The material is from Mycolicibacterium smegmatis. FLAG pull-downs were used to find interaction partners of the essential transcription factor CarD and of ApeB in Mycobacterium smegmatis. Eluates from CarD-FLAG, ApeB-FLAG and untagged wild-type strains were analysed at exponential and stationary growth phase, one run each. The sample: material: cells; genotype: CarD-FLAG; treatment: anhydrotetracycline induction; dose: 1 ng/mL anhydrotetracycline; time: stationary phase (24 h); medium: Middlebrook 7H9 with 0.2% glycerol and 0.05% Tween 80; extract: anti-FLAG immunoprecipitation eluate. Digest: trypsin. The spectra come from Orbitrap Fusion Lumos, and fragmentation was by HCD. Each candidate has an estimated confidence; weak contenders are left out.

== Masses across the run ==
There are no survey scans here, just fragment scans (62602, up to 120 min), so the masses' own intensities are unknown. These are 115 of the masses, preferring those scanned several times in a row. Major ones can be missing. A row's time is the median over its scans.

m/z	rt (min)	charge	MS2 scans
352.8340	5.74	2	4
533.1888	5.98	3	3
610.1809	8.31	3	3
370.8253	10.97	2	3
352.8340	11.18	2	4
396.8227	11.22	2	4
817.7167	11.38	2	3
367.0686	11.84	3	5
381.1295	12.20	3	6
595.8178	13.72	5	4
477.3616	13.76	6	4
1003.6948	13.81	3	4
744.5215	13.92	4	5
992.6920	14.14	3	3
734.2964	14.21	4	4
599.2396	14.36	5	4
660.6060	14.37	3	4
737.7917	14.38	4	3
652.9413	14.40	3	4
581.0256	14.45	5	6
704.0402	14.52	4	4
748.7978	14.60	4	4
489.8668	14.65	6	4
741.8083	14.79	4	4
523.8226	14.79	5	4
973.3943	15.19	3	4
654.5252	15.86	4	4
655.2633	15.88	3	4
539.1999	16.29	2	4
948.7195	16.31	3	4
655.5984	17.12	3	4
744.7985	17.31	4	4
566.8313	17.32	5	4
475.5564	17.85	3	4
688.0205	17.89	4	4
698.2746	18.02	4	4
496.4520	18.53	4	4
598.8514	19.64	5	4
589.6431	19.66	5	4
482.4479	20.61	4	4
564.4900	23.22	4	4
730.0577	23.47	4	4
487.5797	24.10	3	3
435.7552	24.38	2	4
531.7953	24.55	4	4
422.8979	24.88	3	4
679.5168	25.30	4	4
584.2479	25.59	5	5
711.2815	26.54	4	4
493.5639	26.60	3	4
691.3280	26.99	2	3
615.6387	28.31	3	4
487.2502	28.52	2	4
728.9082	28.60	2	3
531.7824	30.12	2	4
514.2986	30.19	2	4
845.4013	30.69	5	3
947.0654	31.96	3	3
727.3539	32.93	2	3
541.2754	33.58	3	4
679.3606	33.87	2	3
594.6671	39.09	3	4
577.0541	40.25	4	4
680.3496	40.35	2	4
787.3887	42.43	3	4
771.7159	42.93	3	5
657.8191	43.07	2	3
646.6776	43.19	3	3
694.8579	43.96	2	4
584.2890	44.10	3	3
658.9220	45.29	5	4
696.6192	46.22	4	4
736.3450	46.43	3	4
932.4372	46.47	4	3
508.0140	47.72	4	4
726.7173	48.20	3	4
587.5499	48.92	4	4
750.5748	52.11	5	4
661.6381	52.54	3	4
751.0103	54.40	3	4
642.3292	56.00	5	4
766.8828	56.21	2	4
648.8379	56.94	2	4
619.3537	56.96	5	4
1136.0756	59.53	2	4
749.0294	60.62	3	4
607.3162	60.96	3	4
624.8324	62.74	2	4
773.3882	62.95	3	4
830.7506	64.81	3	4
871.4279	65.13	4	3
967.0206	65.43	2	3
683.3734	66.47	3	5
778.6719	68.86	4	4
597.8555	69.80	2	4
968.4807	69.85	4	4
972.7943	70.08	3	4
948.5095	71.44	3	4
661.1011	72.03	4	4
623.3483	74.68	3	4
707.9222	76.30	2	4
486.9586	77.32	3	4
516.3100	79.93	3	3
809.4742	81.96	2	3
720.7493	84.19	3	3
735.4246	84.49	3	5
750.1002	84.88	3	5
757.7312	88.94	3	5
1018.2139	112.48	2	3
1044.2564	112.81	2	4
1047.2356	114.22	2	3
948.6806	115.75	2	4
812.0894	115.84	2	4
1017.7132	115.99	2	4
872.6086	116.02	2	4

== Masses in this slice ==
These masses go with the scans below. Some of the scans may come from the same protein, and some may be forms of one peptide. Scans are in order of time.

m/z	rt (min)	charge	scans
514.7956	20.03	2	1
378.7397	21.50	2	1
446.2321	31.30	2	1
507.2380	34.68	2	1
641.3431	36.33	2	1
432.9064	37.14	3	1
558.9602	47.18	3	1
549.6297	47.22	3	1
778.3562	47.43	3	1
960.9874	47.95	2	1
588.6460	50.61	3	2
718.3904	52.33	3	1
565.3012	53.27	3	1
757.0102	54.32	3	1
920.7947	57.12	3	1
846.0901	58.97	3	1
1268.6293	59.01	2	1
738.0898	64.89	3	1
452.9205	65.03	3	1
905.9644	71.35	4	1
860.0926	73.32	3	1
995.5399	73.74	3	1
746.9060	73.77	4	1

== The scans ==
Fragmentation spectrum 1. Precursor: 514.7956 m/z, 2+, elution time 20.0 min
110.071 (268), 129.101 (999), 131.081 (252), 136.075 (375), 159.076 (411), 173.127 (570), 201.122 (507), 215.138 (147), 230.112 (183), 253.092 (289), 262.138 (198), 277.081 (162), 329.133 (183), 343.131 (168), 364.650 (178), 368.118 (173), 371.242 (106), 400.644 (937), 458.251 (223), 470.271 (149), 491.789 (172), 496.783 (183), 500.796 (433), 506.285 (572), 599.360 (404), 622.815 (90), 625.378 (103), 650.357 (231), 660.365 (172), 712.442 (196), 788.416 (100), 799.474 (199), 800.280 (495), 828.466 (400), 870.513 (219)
ID: no confident match

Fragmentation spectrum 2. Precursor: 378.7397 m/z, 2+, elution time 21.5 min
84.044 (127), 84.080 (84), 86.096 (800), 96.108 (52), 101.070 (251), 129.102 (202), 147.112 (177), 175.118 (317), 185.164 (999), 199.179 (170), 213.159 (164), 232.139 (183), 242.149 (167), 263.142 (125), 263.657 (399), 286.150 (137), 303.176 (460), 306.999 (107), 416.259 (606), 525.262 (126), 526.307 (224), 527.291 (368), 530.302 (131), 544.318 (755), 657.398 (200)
ID: VLQLAGR
Estimated confidence: near certain
Source protein: Oxidoreductase (MSMEI_2458, I7G6S5)
Marked peaks:
84.044 127 Q-NH3 immonium
84.080 84 unknown
86.096 800 L/I immonium
96.108 52 unknown
101.070 251 Q immonium
129.102 202 unknown
147.112 177 unknown
175.118 317 y1
185.164 999 a2
199.179 170 unknown
213.159 164 b2
232.139 183 y2
242.149 167 internal LQ
263.142 125 unknown
263.657 399 unknown
286.150 137 y3-NH3
303.176 460 y3
306.999 107 unknown
416.259 606 y4
525.262 126 unknown
526.307 224 unknown
527.291 368 y5-NH3
530.302 131 unknown
544.318 755 y5
657.398 200 y6

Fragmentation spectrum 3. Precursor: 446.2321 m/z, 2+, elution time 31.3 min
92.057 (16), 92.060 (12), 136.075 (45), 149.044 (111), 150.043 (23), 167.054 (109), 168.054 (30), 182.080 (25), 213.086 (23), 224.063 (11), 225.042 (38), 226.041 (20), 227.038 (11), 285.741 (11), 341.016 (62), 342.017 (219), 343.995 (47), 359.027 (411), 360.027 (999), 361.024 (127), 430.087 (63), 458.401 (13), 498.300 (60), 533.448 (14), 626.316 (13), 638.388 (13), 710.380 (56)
ID: unidentified

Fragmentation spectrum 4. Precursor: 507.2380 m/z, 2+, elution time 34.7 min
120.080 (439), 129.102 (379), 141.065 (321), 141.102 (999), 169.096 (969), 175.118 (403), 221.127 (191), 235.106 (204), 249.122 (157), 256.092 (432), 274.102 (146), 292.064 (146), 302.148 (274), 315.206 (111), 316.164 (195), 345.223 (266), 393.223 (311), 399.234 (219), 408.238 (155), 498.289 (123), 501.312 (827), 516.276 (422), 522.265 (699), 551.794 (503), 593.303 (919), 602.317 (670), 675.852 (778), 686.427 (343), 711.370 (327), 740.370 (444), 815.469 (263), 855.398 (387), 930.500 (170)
ID: GTDFAEFAR
Estimated confidence: near certain
Source protein: Oxidoreductase (MSMEI_2458, I7G6S5)
Marked peaks:
120.080 439 F immonium
129.102 379 unknown
141.065 321 b2-H2O
141.102 999 unknown
169.096 969 unknown
175.118 403 y1
221.127 191 unknown
235.106 204 unknown
249.122 157 unknown
256.092 432 b3-H2O
274.102 146 b3
292.064 146 unknown
302.148 274 unknown
315.206 111 unknown
316.164 195 unknown
345.223 266 unknown
393.223 311 y3
399.234 219 unknown
408.238 155 unknown
498.289 123 unknown
501.312 827 unknown
516.276 422 unknown
522.265 699 y4
551.794 503 unknown
593.303 919 y5
602.317 670 unknown
675.852 778 unknown
686.427 343 unknown
711.370 327 unknown
740.370 444 y6
815.469 263 unknown
855.398 387 y7
930.500 170 unknown

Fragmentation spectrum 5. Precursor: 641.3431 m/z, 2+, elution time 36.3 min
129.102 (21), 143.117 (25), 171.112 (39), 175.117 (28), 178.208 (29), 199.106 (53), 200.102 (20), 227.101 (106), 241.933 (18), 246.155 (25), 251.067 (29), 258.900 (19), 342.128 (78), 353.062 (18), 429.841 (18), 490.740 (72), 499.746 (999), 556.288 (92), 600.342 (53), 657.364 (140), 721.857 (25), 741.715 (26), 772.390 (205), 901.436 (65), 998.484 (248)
ID: LGLPEDGPGSIAR
Estimated confidence: near certain
Source protein: RDD domain containing protein (MSMEI_4188, I7FGW2)
Marked peaks:
129.102 21 unknown
143.117 25 a2
171.112 39 b2
175.117 28 y1
178.208 29 unknown
199.106 53 internal PE-CO
200.102 20 unknown
227.101 106 internal PE
241.933 18 unknown
246.155 25 y2
251.067 29 unknown
258.900 19 unknown
342.128 78 internal PED
353.062 18 unknown
429.841 18 unknown
490.740 72 y10-H2O²⁺
499.746 999 y10²⁺
556.288 92 y11²⁺
600.342 53 y6
657.364 140 y7
721.857 25 unknown
741.715 26 unknown
772.390 205 y8
901.436 65 y9
998.484 248 y10

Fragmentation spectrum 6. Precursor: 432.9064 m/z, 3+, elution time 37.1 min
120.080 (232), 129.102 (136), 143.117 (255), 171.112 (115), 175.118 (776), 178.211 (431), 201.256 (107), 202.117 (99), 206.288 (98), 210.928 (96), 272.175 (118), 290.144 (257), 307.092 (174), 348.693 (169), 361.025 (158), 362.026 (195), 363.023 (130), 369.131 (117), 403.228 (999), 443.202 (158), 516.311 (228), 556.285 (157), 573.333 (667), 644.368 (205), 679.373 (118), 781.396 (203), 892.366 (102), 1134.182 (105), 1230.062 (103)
ID: LTHFGPAGLLDR
Estimated confidence: near certain
Source protein: Oxidoreductase (MSMEI_2458, I7G6S5)
Marked peaks:
120.080 232 F immonium
129.102 136 unknown
143.117 255 internal GL-CO
171.112 115 internal GL
175.118 776 y1
178.211 431 unknown
201.256 107 unknown
202.117 99 y3²⁺
206.288 98 unknown
210.928 96 unknown
272.175 118 unknown
290.144 257 y2
307.092 174 unknown
348.693 169 unknown
361.025 158 unknown
362.026 195 unknown
363.023 130 unknown
369.131 117 unknown
403.228 999 y3
443.202 158 internal THFG
516.311 228 y4
556.285 157 b5
573.333 667 y5
644.368 205 y6
679.373 118 unknown
781.396 203 b8
892.366 102 unknown
1134.182 105 unknown
1230.062 103 unknown

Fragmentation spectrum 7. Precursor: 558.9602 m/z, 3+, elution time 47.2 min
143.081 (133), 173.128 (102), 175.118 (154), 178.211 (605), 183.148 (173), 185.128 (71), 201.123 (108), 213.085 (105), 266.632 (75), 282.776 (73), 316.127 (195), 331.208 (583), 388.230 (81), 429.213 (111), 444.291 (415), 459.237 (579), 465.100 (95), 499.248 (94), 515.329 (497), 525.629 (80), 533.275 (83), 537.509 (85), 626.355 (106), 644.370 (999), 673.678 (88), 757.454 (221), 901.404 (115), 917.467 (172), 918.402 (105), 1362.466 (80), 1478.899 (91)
ID: AASSLSGGADTLEALGVR
Estimated confidence: very likely
Source protein: Anthranilate phosphoribosyltransferase (trpD, A0R048)
Marked peaks:
143.081 133 b2
173.128 102 internal SL-CO
175.118 154 y1
178.211 605 unknown
183.148 173 unknown
185.128 71 internal AL
201.123 108 internal SL
213.085 105 unknown
266.632 75 unknown
282.776 73 unknown
316.127 195 unknown
331.208 583 y3
388.230 81 unknown
429.213 111 unknown
444.291 415 y4
459.237 579 unknown
465.100 95 unknown
499.248 94 b6-H2O
515.329 497 y5
525.629 80 unknown
533.275 83 unknown
537.509 85 unknown
626.355 106 y6-H2O
644.370 999 y6
673.678 88 unknown
757.454 221 y7
901.404 115 unknown
917.467 172 unknown
918.402 105 unknown
1362.466 80 unknown
1478.899 91 unknown

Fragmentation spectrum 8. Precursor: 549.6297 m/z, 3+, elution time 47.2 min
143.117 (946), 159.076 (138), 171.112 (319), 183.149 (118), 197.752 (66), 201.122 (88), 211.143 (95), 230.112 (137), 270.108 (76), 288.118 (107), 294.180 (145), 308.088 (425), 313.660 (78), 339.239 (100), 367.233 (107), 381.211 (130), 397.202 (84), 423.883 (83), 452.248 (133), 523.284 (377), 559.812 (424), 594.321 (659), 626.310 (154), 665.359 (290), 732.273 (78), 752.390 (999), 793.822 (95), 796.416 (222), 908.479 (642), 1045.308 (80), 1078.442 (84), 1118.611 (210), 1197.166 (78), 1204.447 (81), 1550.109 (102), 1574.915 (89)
ID: GIESAAPLGVSAAAASFK
Estimated confidence: near certain
Source protein: Uncharacterized protein MSMEG_4692/MSMEI_4575 (MSMEG_4692, A0R1B5)
Marked peaks:
143.117 946 a2
159.076 138 internal SA
171.112 319 b2
183.149 118 internal PL-CO
197.752 66 unknown
201.122 88 unknown
211.143 95 internal PL
230.112 137 internal SAA
270.108 76 internal ESA-H2O
288.118 107 internal ESA
294.180 145 y2
308.088 425 unknown
313.660 78 unknown
339.239 100 unknown
367.233 107 internal PLGV
381.211 130 y3
397.202 84 unknown
423.883 83 unknown
452.248 133 y4
523.284 377 y5
559.812 424 y12²⁺
594.321 659 y6
626.310 154 b7
665.359 290 y7
732.273 78 unknown
752.390 999 y8
793.822 95 unknown
796.416 222 b9
908.479 642 y10
1045.308 80 unknown
1078.442 84 unknown
1118.611 210 y12
1197.166 78 unknown
1204.447 81 unknown
1550.109 102 unknown
1574.915 89 unknown

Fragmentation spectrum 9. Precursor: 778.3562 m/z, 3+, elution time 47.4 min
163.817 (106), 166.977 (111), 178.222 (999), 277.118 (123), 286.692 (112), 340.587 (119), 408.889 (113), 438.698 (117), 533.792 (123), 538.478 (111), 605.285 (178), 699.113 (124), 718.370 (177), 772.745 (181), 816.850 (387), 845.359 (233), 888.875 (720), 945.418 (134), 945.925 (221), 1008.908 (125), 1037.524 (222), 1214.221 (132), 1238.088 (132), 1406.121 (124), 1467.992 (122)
ID: LGSWLSGPGPFDAGDGSDGNDRR
Estimated confidence: toss-up
Source protein: RDD domain containing protein (MSMEI_4188, I7FGW2), if the peptide is right
Marked peaks:
163.817 106 unknown
166.977 111 unknown
178.222 999 unknown
277.118 123 unknown
286.692 112 unknown
340.587 119 unknown
408.889 113 unknown
438.698 117 y8²⁺
533.792 123 unknown
538.478 111 unknown
605.285 178 unknown
699.113 124 unknown
718.370 177 unknown
772.745 181 unknown
816.850 387 y16²⁺
845.359 233 y17²⁺
888.875 720 y18²⁺
945.418 134 y19²⁺
945.925 221 y19²⁺ M+1
1008.908 125 unknown
1037.524 222 unknown
1214.221 132 unknown
1238.088 132 unknown
1406.121 124 unknown
1467.992 122 unknown

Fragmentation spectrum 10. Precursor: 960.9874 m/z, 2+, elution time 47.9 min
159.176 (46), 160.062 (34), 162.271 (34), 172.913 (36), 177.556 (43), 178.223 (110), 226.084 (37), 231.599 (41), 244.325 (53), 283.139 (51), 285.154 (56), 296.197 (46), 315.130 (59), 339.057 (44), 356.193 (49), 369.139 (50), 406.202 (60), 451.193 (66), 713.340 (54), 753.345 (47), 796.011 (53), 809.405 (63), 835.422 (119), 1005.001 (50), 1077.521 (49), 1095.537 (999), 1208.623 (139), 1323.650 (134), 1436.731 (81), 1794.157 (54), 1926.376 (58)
ID: VANAELDLPYGSALTSSGR
Estimated confidence: very likely
Source protein: Uncharacterized protein MSMEG_4692/MSMEI_4575 (MSMEG_4692, A0R1B5)
Marked peaks:
159.176 46 unknown
160.062 34 unknown
162.271 34 unknown
172.913 36 unknown
177.556 43 unknown
178.223 110 unknown
226.084 37 unknown
231.599 41 unknown
244.325 53 unknown
283.139 51 unknown
285.154 56 b3
296.197 46 unknown
315.130 59 internal NAE
339.057 44 unknown
356.193 49 b4
369.139 50 unknown
406.202 60 y4
451.193 66 unknown
713.340 54 b7
753.345 47 unknown
796.011 53 unknown
809.405 63 b8-NH3
835.422 119 y9
1005.001 50 unknown
1077.521 49 y11-H2O
1095.537 999 y11
1208.623 139 y12
1323.650 134 y13
1436.731 81 y14
1794.157 54 unknown
1926.376 58 unknown

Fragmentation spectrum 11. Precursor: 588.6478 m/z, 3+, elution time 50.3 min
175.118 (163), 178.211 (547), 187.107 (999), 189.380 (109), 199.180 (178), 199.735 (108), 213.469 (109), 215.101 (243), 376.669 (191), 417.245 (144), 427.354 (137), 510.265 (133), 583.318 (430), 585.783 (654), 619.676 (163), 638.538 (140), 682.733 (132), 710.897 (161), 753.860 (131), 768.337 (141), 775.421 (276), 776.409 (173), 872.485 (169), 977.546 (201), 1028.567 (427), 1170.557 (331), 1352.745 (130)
ID: DVEAAIHGVGLDVAIER
Estimated confidence: very likely
Source protein: phosphoserine phosphatase (serB, A0QRA0)
Marked peaks:
175.118 163 y1
178.211 547 unknown
187.107 999 a2
189.380 109 unknown
199.180 178 unknown
199.735 108 unknown
213.469 109 unknown
215.101 243 b2
376.669 191 unknown
417.245 144 y3
427.354 137 unknown
510.265 133 unknown
583.318 430 y11²⁺
585.783 654 unknown
619.676 163 unknown
638.538 140 unknown
682.733 132 unknown
710.897 161 y14²⁺
753.860 131 unknown
768.337 141 unknown
775.421 276 y15²⁺
776.409 173 unknown
872.485 169 y8
977.546 201 unknown
1028.567 427 y10
1170.557 331 unknown
1352.745 130 unknown

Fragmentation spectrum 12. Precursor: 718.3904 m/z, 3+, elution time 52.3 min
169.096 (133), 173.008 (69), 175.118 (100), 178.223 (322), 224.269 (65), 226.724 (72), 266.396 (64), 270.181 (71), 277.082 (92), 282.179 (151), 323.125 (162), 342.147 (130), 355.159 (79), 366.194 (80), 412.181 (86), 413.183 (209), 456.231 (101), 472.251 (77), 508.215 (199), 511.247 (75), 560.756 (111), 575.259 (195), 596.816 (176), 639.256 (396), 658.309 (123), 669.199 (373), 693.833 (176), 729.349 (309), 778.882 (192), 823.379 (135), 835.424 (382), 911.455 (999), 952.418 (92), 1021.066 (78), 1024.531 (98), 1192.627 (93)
ID: LTLGVLVAAPSDVADGDDLRR
Estimated confidence: very likely
Source protein: phosphoserine phosphatase (serB, A0QRA0)
Marked peaks:
169.096 133 unknown
173.008 69 unknown
175.118 100 y1
178.223 322 unknown
224.269 65 unknown
226.724 72 unknown
266.396 64 unknown
270.181 71 internal LGV
277.082 92 unknown
282.179 151 unknown
323.125 162 unknown
342.147 130 unknown
355.159 79 unknown
366.194 80 y6²⁺
412.181 86 unknown
413.183 209 unknown
456.231 101 unknown
472.251 77 unknown
508.215 199 unknown
511.247 75 unknown
560.756 111 unknown
575.259 195 unknown
596.816 176 unknown
639.256 396 unknown
658.309 123 y12²⁺
669.199 373 unknown
693.833 176 y13²⁺
729.349 309 y14²⁺
778.882 192 y15²⁺
823.379 135 unknown
835.424 382 y16²⁺
911.455 999 unknown
952.418 92 unknown
1021.066 78 unknown
1024.531 98 unknown
1192.627 93 unknown
Probably co-isolated: DAPEQGVYSSPAEAIMAM(+15.99)DR/3 at m/z 718.65, with 508.215 -> y4, 639.256 -> y5, 823.379 -> y7, 952.418 -> y8

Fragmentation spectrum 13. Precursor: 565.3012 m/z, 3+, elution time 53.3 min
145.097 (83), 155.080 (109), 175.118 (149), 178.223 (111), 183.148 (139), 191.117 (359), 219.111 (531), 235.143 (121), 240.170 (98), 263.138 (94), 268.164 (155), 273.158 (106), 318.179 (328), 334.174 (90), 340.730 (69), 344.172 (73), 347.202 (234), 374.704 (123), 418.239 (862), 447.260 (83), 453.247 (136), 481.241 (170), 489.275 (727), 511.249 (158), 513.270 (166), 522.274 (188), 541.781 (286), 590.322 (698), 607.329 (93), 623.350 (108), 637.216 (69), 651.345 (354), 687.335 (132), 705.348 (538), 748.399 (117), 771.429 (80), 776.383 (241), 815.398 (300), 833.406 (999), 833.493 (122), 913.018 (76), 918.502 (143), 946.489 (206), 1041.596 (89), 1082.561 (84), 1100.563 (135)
ID: FAVYIGPLGADTAATAR
Estimated confidence: near certain
Source protein: Uncharacterized protein MSMEG_4692/MSMEI_4575 (MSMEG_4692, A0R1B5)
Marked peaks:
145.097 83 unknown
155.080 109 internal GP
175.118 149 y1
178.223 111 unknown
183.148 139 unknown
191.117 359 a2
219.111 531 b2
235.143 121 internal VY-CO
240.170 98 unknown
263.138 94 internal VY
268.164 155 internal IGP
273.158 106 unknown
318.179 328 b3
334.174 90 internal AVY
340.730 69 unknown
344.172 73 y7-H2O²⁺
347.202 234 y3
374.704 123 unknown
418.239 862 y4
447.260 83 internal AVYI
453.247 136 a4
481.241 170 b4
489.275 727 y5
511.249 158 unknown
513.270 166 y11-H2O²⁺
522.274 188 y11²⁺
541.781 286 y12-H2O²⁺
590.322 698 y6
607.329 93 y13²⁺
623.350 108 a6
637.216 69 unknown
651.345 354 b6
687.335 132 y7-H2O
705.348 538 y7
748.399 117 b7
771.429 80 unknown
776.383 241 y8
815.398 300 y9-H2O
833.406 999 y9
833.493 122 unknown
913.018 76 unknown
918.502 143 b9
946.489 206 y10
1041.596 89 unknown
1082.561 84 y12-H2O
1100.563 135 y12

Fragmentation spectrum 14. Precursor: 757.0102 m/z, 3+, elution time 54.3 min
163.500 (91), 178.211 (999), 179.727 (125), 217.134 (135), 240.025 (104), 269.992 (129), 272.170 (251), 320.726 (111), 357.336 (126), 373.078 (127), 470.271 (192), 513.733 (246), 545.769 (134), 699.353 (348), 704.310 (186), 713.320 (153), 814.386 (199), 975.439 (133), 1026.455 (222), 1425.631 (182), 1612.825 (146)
ID: (+42.01)-TSGPSQPFPSASGPDDGPSWPR
Estimated confidence: toss-up
Source protein: Anthranilate phosphoribosyltransferase (trpD, A0R048), if the peptide is right
Marked peaks:
163.500 91 unknown
178.211 999 unknown
179.727 125 unknown
217.134 135 unknown
240.025 104 unknown
269.992 129 unknown
272.170 251 y2
320.726 111 unknown
357.336 126 unknown
373.078 127 unknown
470.271 192 unknown
513.733 246 y9²⁺
545.769 134 unknown
699.353 348 y6
704.310 186 y14-H2O²⁺
713.320 153 y14²⁺
814.386 199 y7
975.439 133 unknown
1026.455 222 y9
1425.631 182 y14
1612.825 146 unknown

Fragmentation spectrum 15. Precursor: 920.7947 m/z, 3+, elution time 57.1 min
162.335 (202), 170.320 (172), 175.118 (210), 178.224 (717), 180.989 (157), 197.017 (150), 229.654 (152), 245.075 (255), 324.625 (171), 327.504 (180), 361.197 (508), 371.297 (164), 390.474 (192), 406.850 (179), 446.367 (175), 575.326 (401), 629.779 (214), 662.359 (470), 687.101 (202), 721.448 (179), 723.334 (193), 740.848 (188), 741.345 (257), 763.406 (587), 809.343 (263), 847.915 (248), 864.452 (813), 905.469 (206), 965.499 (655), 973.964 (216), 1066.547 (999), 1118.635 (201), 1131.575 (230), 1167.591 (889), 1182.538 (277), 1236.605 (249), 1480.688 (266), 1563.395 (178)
ID: GSSVLVVHGDDGLDELTTTTTSTIWR
Estimated confidence: very likely
Source protein: Anthranilate phosphoribosyltransferase (trpD, A0R048)
Marked peaks:
162.335 202 unknown
170.320 172 unknown
175.118 210 y1
178.224 717 unknown
180.989 157 unknown
197.017 150 unknown
229.654 152 unknown
245.075 255 internal DE
324.625 171 unknown
327.504 180 unknown
361.197 508 y2
371.297 164 unknown
390.474 192 unknown
406.850 179 unknown
446.367 175 unknown
575.326 401 y4
629.779 214 unknown
662.359 470 y5
687.101 202 unknown
721.448 179 unknown
723.334 193 unknown
740.848 188 b15²⁺
741.345 257 b15²⁺ M+1
763.406 587 y6
809.343 263 unknown
847.915 248 b17²⁺
864.452 813 y7
905.469 206 unknown
965.499 655 y8
973.964 216 unknown
1066.547 999 y9
1118.635 201 unknown
1131.575 230 unknown
1167.591 889 y10
1182.538 277 unknown
1236.605 249 b13
1480.688 266 b15
1563.395 178 unknown

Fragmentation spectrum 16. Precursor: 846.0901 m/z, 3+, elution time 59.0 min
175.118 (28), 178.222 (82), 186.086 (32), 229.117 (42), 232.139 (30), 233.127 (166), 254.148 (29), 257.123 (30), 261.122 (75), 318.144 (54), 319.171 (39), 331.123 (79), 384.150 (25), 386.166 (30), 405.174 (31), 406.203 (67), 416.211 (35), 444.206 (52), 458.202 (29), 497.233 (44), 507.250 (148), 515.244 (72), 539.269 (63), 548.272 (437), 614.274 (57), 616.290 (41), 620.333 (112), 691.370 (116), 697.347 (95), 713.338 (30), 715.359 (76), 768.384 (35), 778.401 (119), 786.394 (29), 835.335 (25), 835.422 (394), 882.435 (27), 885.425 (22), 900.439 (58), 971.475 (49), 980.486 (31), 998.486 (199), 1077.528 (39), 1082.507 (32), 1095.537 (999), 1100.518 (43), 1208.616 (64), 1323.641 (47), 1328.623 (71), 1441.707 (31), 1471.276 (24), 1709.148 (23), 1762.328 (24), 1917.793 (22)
Against scan 10, the neutral mass is about 615.29 Da heavier. Shared peaks include that scan's y4, y9, y11, y12 and y13. Moved by the same mass: scan 10's b3 to 900.439 (b10 here), b4 to 971.475 (b11 here), b7 to 1328.623 (b14 here).
ID: ASGDIATVANAELDLPYGSALTSSGR
Estimated confidence: near certain
Source protein: Uncharacterized protein MSMEG_4692/MSMEI_4575 (MSMEG_4692, A0R1B5)
Marked peaks:
175.118 28 y1
178.222 82 unknown
186.086 32 internal AN
229.117 42 internal DI
232.139 30 y2
233.127 166 internal PY-CO
254.148 29 unknown
257.123 30 internal ANA
261.122 75 internal PY
318.144 54 internal PYG
319.171 39 y3
331.123 79 b4
384.150 25 unknown
386.166 30 internal ANAE
405.174 31 internal PYGS
406.203 67 y4
416.211 35 a5
444.206 52 b5
458.202 29 unknown
497.233 44 b6-H2O
507.250 148 y5
515.244 72 b6
539.269 63 y11-H2O²⁺
548.272 437 y11²⁺
614.274 57 unknown
616.290 41 b7
620.333 112 y6
691.370 116 y7
697.347 95 b8-H2O
713.338 30 unknown
715.359 76 b8
768.384 35 b9-H2O
778.401 119 y8
786.394 29 b9
835.335 25 unknown
835.422 394 y9
882.435 27 b10-H2O
885.425 22 unknown
900.439 58 b10
971.475 49 b11
980.486 31 unknown
998.486 199 y10
1077.528 39 y11-H2O
1082.507 32 b12-H2O
1095.537 999 y11
1100.518 43 b12
1208.616 64 y12
1323.641 47 y13
1328.623 71 b14
1441.707 31 b15
1471.276 24 unknown
1709.148 23 unknown
1762.328 24 unknown
1917.793 22 unknown

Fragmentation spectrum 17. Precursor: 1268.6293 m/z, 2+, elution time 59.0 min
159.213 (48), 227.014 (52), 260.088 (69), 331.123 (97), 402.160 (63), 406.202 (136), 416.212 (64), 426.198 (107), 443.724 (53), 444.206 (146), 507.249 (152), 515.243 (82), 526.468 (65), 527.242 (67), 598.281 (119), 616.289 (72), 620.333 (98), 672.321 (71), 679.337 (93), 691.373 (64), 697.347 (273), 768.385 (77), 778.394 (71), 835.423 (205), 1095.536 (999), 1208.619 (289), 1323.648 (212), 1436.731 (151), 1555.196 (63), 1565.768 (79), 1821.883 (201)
The same neutral mass as scan 16, in a different charge state and at about the same time. The peaks in common include scan 16's y5, y6, y7, y8, y9, y11, y12 and y13.
ID: ASGDIATVANAELDLPYGSALTSSGR
Estimated confidence: near certain
Source protein: Uncharacterized protein MSMEG_4692/MSMEI_4575 (MSMEG_4692, A0R1B5)
Marked peaks:
159.213 48 unknown
227.014 52 unknown
260.088 69 internal SGD
331.123 97 b4
402.160 63 unknown
406.202 136 y4
416.212 64 a5
426.198 107 b5-H2O
443.724 53 unknown
444.206 146 b5
507.249 152 y5
515.243 82 b6
526.468 65 unknown
527.242 67 unknown
598.281 119 b7-H2O
616.289 72 b7
620.333 98 y6
672.321 71 unknown
679.337 93 unknown
691.373 64 y7
697.347 273 b8-H2O
768.385 77 b9-H2O
778.394 71 y8
835.423 205 y9
1095.536 999 y11
1208.619 289 y12
1323.648 212 y13
1436.731 151 y14
1555.196 63 unknown
1565.768 79 y15
1821.883 201 y18

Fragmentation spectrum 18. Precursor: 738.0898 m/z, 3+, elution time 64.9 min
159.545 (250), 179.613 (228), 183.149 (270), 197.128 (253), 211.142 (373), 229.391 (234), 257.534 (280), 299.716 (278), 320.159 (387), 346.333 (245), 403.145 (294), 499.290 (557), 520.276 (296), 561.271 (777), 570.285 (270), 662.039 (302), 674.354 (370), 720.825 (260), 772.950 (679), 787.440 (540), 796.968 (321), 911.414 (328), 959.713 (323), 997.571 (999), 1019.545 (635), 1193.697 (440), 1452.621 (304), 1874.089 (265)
ID: GAAGELVAPPGVPVPLLIGGNGTR
Estimated confidence: toss-up
Source protein: Oxidoreductase (MSMEI_2458, I7G6S5), if the peptide is right
Marked peaks:
159.545 250 unknown
179.613 228 unknown
183.149 270 internal PL-CO
197.128 253 internal VP
211.142 373 internal PL
229.391 234 unknown
257.534 280 unknown
299.716 278 unknown
320.159 387 unknown
346.333 245 unknown
403.145 294 unknown
499.290 557 y10²⁺
520.276 296 unknown
561.271 777 y6
570.285 270 unknown
662.039 302 unknown
674.354 370 y7
720.825 260 unknown
772.950 679 unknown
787.440 540 y8
796.968 321 unknown
911.414 328 unknown
959.713 323 unknown
997.571 999 y10
1019.545 635 b12
1193.697 440 y12
1452.621 304 unknown
1874.089 265 unknown

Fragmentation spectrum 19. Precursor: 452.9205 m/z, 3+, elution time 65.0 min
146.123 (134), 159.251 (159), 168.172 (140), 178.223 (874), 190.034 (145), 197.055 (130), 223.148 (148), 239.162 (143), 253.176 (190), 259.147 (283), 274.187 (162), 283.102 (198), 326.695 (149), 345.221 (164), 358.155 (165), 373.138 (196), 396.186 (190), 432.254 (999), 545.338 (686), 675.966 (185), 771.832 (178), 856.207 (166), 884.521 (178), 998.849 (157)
ID: EGNLIDGLISAVR
Estimated confidence: very likely
Source protein: Uncharacterized protein MSMEG_4692/MSMEI_4575 (MSMEG_4692, A0R1B5)
Marked peaks:
146.123 134 unknown
159.251 159 unknown
168.172 140 unknown
178.223 874 unknown
190.034 145 unknown
197.055 130 unknown
223.148 148 unknown
239.162 143 unknown
253.176 190 unknown
259.147 283 unknown
274.187 162 y2
283.102 198 b3-H2O
326.695 149 unknown
345.221 164 y3
358.155 165 unknown
373.138 196 unknown
396.186 190 b4-H2O
432.254 999 y4
545.338 686 y5
675.966 185 unknown
771.832 178 unknown
856.207 166 unknown
884.521 178 unknown
998.849 157 unknown

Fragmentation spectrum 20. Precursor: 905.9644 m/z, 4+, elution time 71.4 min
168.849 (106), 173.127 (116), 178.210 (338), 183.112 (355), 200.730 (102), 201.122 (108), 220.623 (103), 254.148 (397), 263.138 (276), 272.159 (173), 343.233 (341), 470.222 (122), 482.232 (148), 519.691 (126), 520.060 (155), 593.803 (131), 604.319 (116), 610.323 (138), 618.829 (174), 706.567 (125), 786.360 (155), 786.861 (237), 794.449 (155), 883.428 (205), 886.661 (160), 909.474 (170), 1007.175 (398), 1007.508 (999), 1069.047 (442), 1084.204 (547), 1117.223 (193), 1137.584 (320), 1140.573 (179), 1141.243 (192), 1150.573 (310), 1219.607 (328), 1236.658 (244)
ID: ISAVTEPGELSVHYPFPTMDLVVLDDALKYGSR picked at isotope +1
Estimated confidence: very likely
Source protein: Uncharacterized protein MSMEG_4692/MSMEI_4575 (MSMEG_4692, A0R1B5)
Marked peaks:
168.849 106 unknown
173.127 116 a2
178.210 338 unknown
183.112 355 b2-H2O
200.730 102 unknown
201.122 108 b2
220.623 103 unknown
254.148 397 b3-H2O
263.138 276 unknown
272.159 173 b3
343.233 341 unknown
470.222 122 unknown
482.232 148 y4
519.691 126 unknown
520.060 155 unknown
593.803 131 unknown
604.319 116 unknown
610.323 138 y5
618.829 174 y11²⁺
706.567 125 unknown
786.360 155 unknown
786.861 237 unknown
794.449 155 y7
883.428 205 unknown
886.661 160 unknown
909.474 170 y8
1007.175 398 y27³⁺
1007.508 999 y27³⁺ M+1
1069.047 442 y19²⁺
1084.204 547 unknown
1117.223 193 unknown
1137.584 320 y10
1140.573 179 y31³⁺
1141.243 192 unknown
1150.573 310 y20²⁺
1219.607 328 unknown
1236.658 244 y11

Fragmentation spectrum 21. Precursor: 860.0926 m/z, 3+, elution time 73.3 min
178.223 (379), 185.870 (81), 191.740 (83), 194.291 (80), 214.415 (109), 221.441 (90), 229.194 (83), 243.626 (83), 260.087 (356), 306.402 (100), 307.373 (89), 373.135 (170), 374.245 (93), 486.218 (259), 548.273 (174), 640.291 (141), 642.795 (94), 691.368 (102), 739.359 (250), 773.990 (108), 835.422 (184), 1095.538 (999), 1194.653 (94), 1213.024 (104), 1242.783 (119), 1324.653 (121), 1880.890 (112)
Relative to scan 16, the neutral mass is about 42.01 Da heavier. Recurring here: scan 16's y7, y9, y11 and y11²⁺. Moved by the same mass: that scan's b4 to 373.135, b5 to 486.218.
ID: (+42.01)-ASGDIATVANAELDLPYGSALTSSGR
Estimated confidence: toss-up
Source protein: Uncharacterized protein MSMEG_4692/MSMEI_4575 (MSMEG_4692, A0R1B5), if the peptide is right
Marked peaks:
178.223 379 unknown
185.870 81 unknown
191.740 83 unknown
194.291 80 unknown
214.415 109 unknown
221.441 90 unknown
229.194 83 unknown
243.626 83 unknown
260.087 356 internal SGD
306.402 100 unknown
307.373 89 unknown
373.135 170 b4
374.245 93 unknown
486.218 259 b5
548.273 174 y11²⁺
640.291 141 b7-H2O
642.795 94 unknown
691.368 102 y7
739.359 250 b8-H2O
773.990 108 unknown
835.422 184 y9
1095.538 999 y11
1194.653 94 unknown
1213.024 104 unknown
1242.783 119 unknown
1324.653 121 unknown
1880.890 112 unknown

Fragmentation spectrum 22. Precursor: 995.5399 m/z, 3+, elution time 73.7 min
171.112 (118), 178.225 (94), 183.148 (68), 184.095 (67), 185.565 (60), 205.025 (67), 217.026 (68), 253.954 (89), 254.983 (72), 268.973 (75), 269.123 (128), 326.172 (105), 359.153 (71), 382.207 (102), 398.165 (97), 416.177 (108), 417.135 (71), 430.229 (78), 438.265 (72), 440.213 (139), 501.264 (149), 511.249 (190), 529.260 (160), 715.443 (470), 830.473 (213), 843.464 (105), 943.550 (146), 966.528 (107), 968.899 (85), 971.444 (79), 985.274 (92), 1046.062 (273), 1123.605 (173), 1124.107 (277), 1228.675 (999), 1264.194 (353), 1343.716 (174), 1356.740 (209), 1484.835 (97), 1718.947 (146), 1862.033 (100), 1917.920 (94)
Compared with scan 8, the neutral mass is about 1337.73 Da heavier. The peaks in common include that scan's b2. Moved by the same mass, divided by the ion's charge: scan 8's y3 to 1718.947 (y16 here), y12²⁺ to 1228.675 (y25²⁺ here).
ID: GIESAAPLGVSAAAASFKEGNLIDGLISAVR
Estimated confidence: very likely
Source protein: Uncharacterized protein MSMEG_4692/MSMEI_4575 (MSMEG_4692, A0R1B5)
Marked peaks:
171.112 118 b2
178.225 94 unknown
183.148 68 unknown
184.095 67 unknown
185.565 60 unknown
205.025 67 unknown
217.026 68 unknown
253.954 89 unknown
254.983 72 unknown
268.973 75 unknown
269.123 128 unknown
326.172 105 unknown
359.153 71 internal ESAA
382.207 102 unknown
398.165 97 unknown
416.177 108 unknown
417.135 71 unknown
430.229 78 unknown
438.265 72 unknown
440.213 139 b5-H2O
501.264 149 a6
511.249 190 b6-H2O
529.260 160 b6
715.443 470 y7
830.473 213 y8
843.464 105 unknown
943.550 146 y9
966.528 107 y19²⁺
968.899 85 unknown
971.444 79 unknown
985.274 92 unknown
1046.062 273 unknown
1123.605 173 y23²⁺
1124.107 277 y23²⁺ M+1
1228.675 999 y25²⁺
1264.194 353 y26²⁺
1343.716 174 unknown
1356.740 209 y13
1484.835 97 y14
1718.947 146 y16
1862.033 100 unknown
1917.920 94 unknown

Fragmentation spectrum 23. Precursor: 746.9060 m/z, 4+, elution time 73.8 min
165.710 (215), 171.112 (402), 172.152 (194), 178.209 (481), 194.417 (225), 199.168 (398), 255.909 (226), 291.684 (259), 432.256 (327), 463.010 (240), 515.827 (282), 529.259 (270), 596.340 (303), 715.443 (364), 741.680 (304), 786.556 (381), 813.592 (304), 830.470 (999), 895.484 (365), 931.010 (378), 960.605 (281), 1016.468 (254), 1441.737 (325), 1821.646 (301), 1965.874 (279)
Same neutral mass as scan 22, in a different charge state and at about the same time. The peaks in common include scan 22's b2, b6, y7 and y8.
ID: GIESAAPLGVSAAAASFKEGNLIDGLISAVR
Estimated confidence: toss-up
Source protein: Uncharacterized protein MSMEG_4692/MSMEI_4575 (MSMEG_4692, A0R1B5), if the peptide is right
Marked peaks:
165.710 215 unknown
171.112 402 b2
172.152 194 unknown
178.209 481 unknown
194.417 225 unknown
199.168 398 unknown
255.909 226 unknown
291.684 259 unknown
432.256 327 y4
463.010 240 unknown
515.827 282 unknown
529.259 270 b6
596.340 303 unknown
715.443 364 y7
741.680 304 unknown
786.556 381 unknown
813.592 304 unknown
830.470 999 y8
895.484 365 b10
931.010 378 y18²⁺
960.605 281 unknown
1016.468 254 unknown
1441.737 325 unknown
1821.646 301 unknown
1965.874 279 unknown

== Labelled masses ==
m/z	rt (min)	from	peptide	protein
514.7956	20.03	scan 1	unknown	-
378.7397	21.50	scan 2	VLQLAGR	Oxidoreductase (I7G6S5)
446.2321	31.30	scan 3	unknown	-
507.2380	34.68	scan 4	GTDFAEFAR	Oxidoreductase (I7G6S5)
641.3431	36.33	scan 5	LGLPEDGPGSIAR	RDD domain containing protein (I7FGW2)
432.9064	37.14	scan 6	LTHFGPAGLLDR	Oxidoreductase (I7G6S5)
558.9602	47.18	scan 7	AASSLSGGADTLEALGVR	trpD
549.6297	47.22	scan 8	GIESAAPLGVSAAAASFK	MSMEG_4692
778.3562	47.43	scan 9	LGSWLSGPGPFDAGDGSDGNDRR (uncertain)	RDD domain containing protein (I7FGW2), if the peptide is right
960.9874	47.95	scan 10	VANAELDLPYGSALTSSGR	MSMEG_4692
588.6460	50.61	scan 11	DVEAAIHGVGLDVAIER	serB
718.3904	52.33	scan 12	LTLGVLVAAPSDVADGDDLRR	serB
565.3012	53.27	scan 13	FAVYIGPLGADTAATAR	MSMEG_4692
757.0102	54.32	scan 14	(+42.01)-TSGPSQPFPSASGPDDGPSWPR (uncertain)	trpD, if the peptide is right
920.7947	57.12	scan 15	GSSVLVVHGDDGLDELTTTTTSTIWR	trpD
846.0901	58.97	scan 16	ASGDIATVANAELDLPYGSALTSSGR	MSMEG_4692
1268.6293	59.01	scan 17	ASGDIATVANAELDLPYGSALTSSGR	MSMEG_4692
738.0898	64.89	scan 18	GAAGELVAPPGVPVPLLIGGNGTR (uncertain)	Oxidoreductase (I7G6S5), if the peptide is right
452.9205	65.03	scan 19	EGNLIDGLISAVR	MSMEG_4692
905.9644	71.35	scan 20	ISAVTEPGELSVHYPFPTMDLVVLDDALKYGSR picked at isotope +1	MSMEG_4692
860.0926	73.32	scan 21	(+42.01)-ASGDIATVANAELDLPYGSALTSSGR (uncertain)	MSMEG_4692, if the peptide is right
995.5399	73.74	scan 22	GIESAAPLGVSAAAASFKEGNLIDGLISAVR	MSMEG_4692
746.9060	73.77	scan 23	GIESAAPLGVSAAAASFKEGNLIDGLISAVR (uncertain)	MSMEG_4692, if the peptide is right

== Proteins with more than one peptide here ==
- Scans 2, 4 and 6: 3 peptides of Oxidoreductase (MSMEI_2458, I7G6S5). These scans cover residues 22-30, 179-185 and 206-217 of its 319 residues. Scan 18 may belong here too.
- Scans 7 and 15: 2 peptides of Anthranilate phosphoribosyltransferase (trpD, A0R048). These scans cover residues 134-151 and 232-257 of its 364 residues. Scan 14 may belong here too.
- Scans 8, 10, 13, 16, 17, 19, 20 and 22: 7 peptides of Uncharacterized protein MSMEG_4692/MSMEI_4575 (MSMEG_4692, A0R1B5). These scans cover residues 2-60, 66-82 and 118-148 of its 157 residues. Scans 21 and 23 may belong here too.
- Scans 11 and 12: 2 peptides of phosphoserine phosphatase (serB, A0QRA0). These scans cover residues 49-86 of its 413 residues.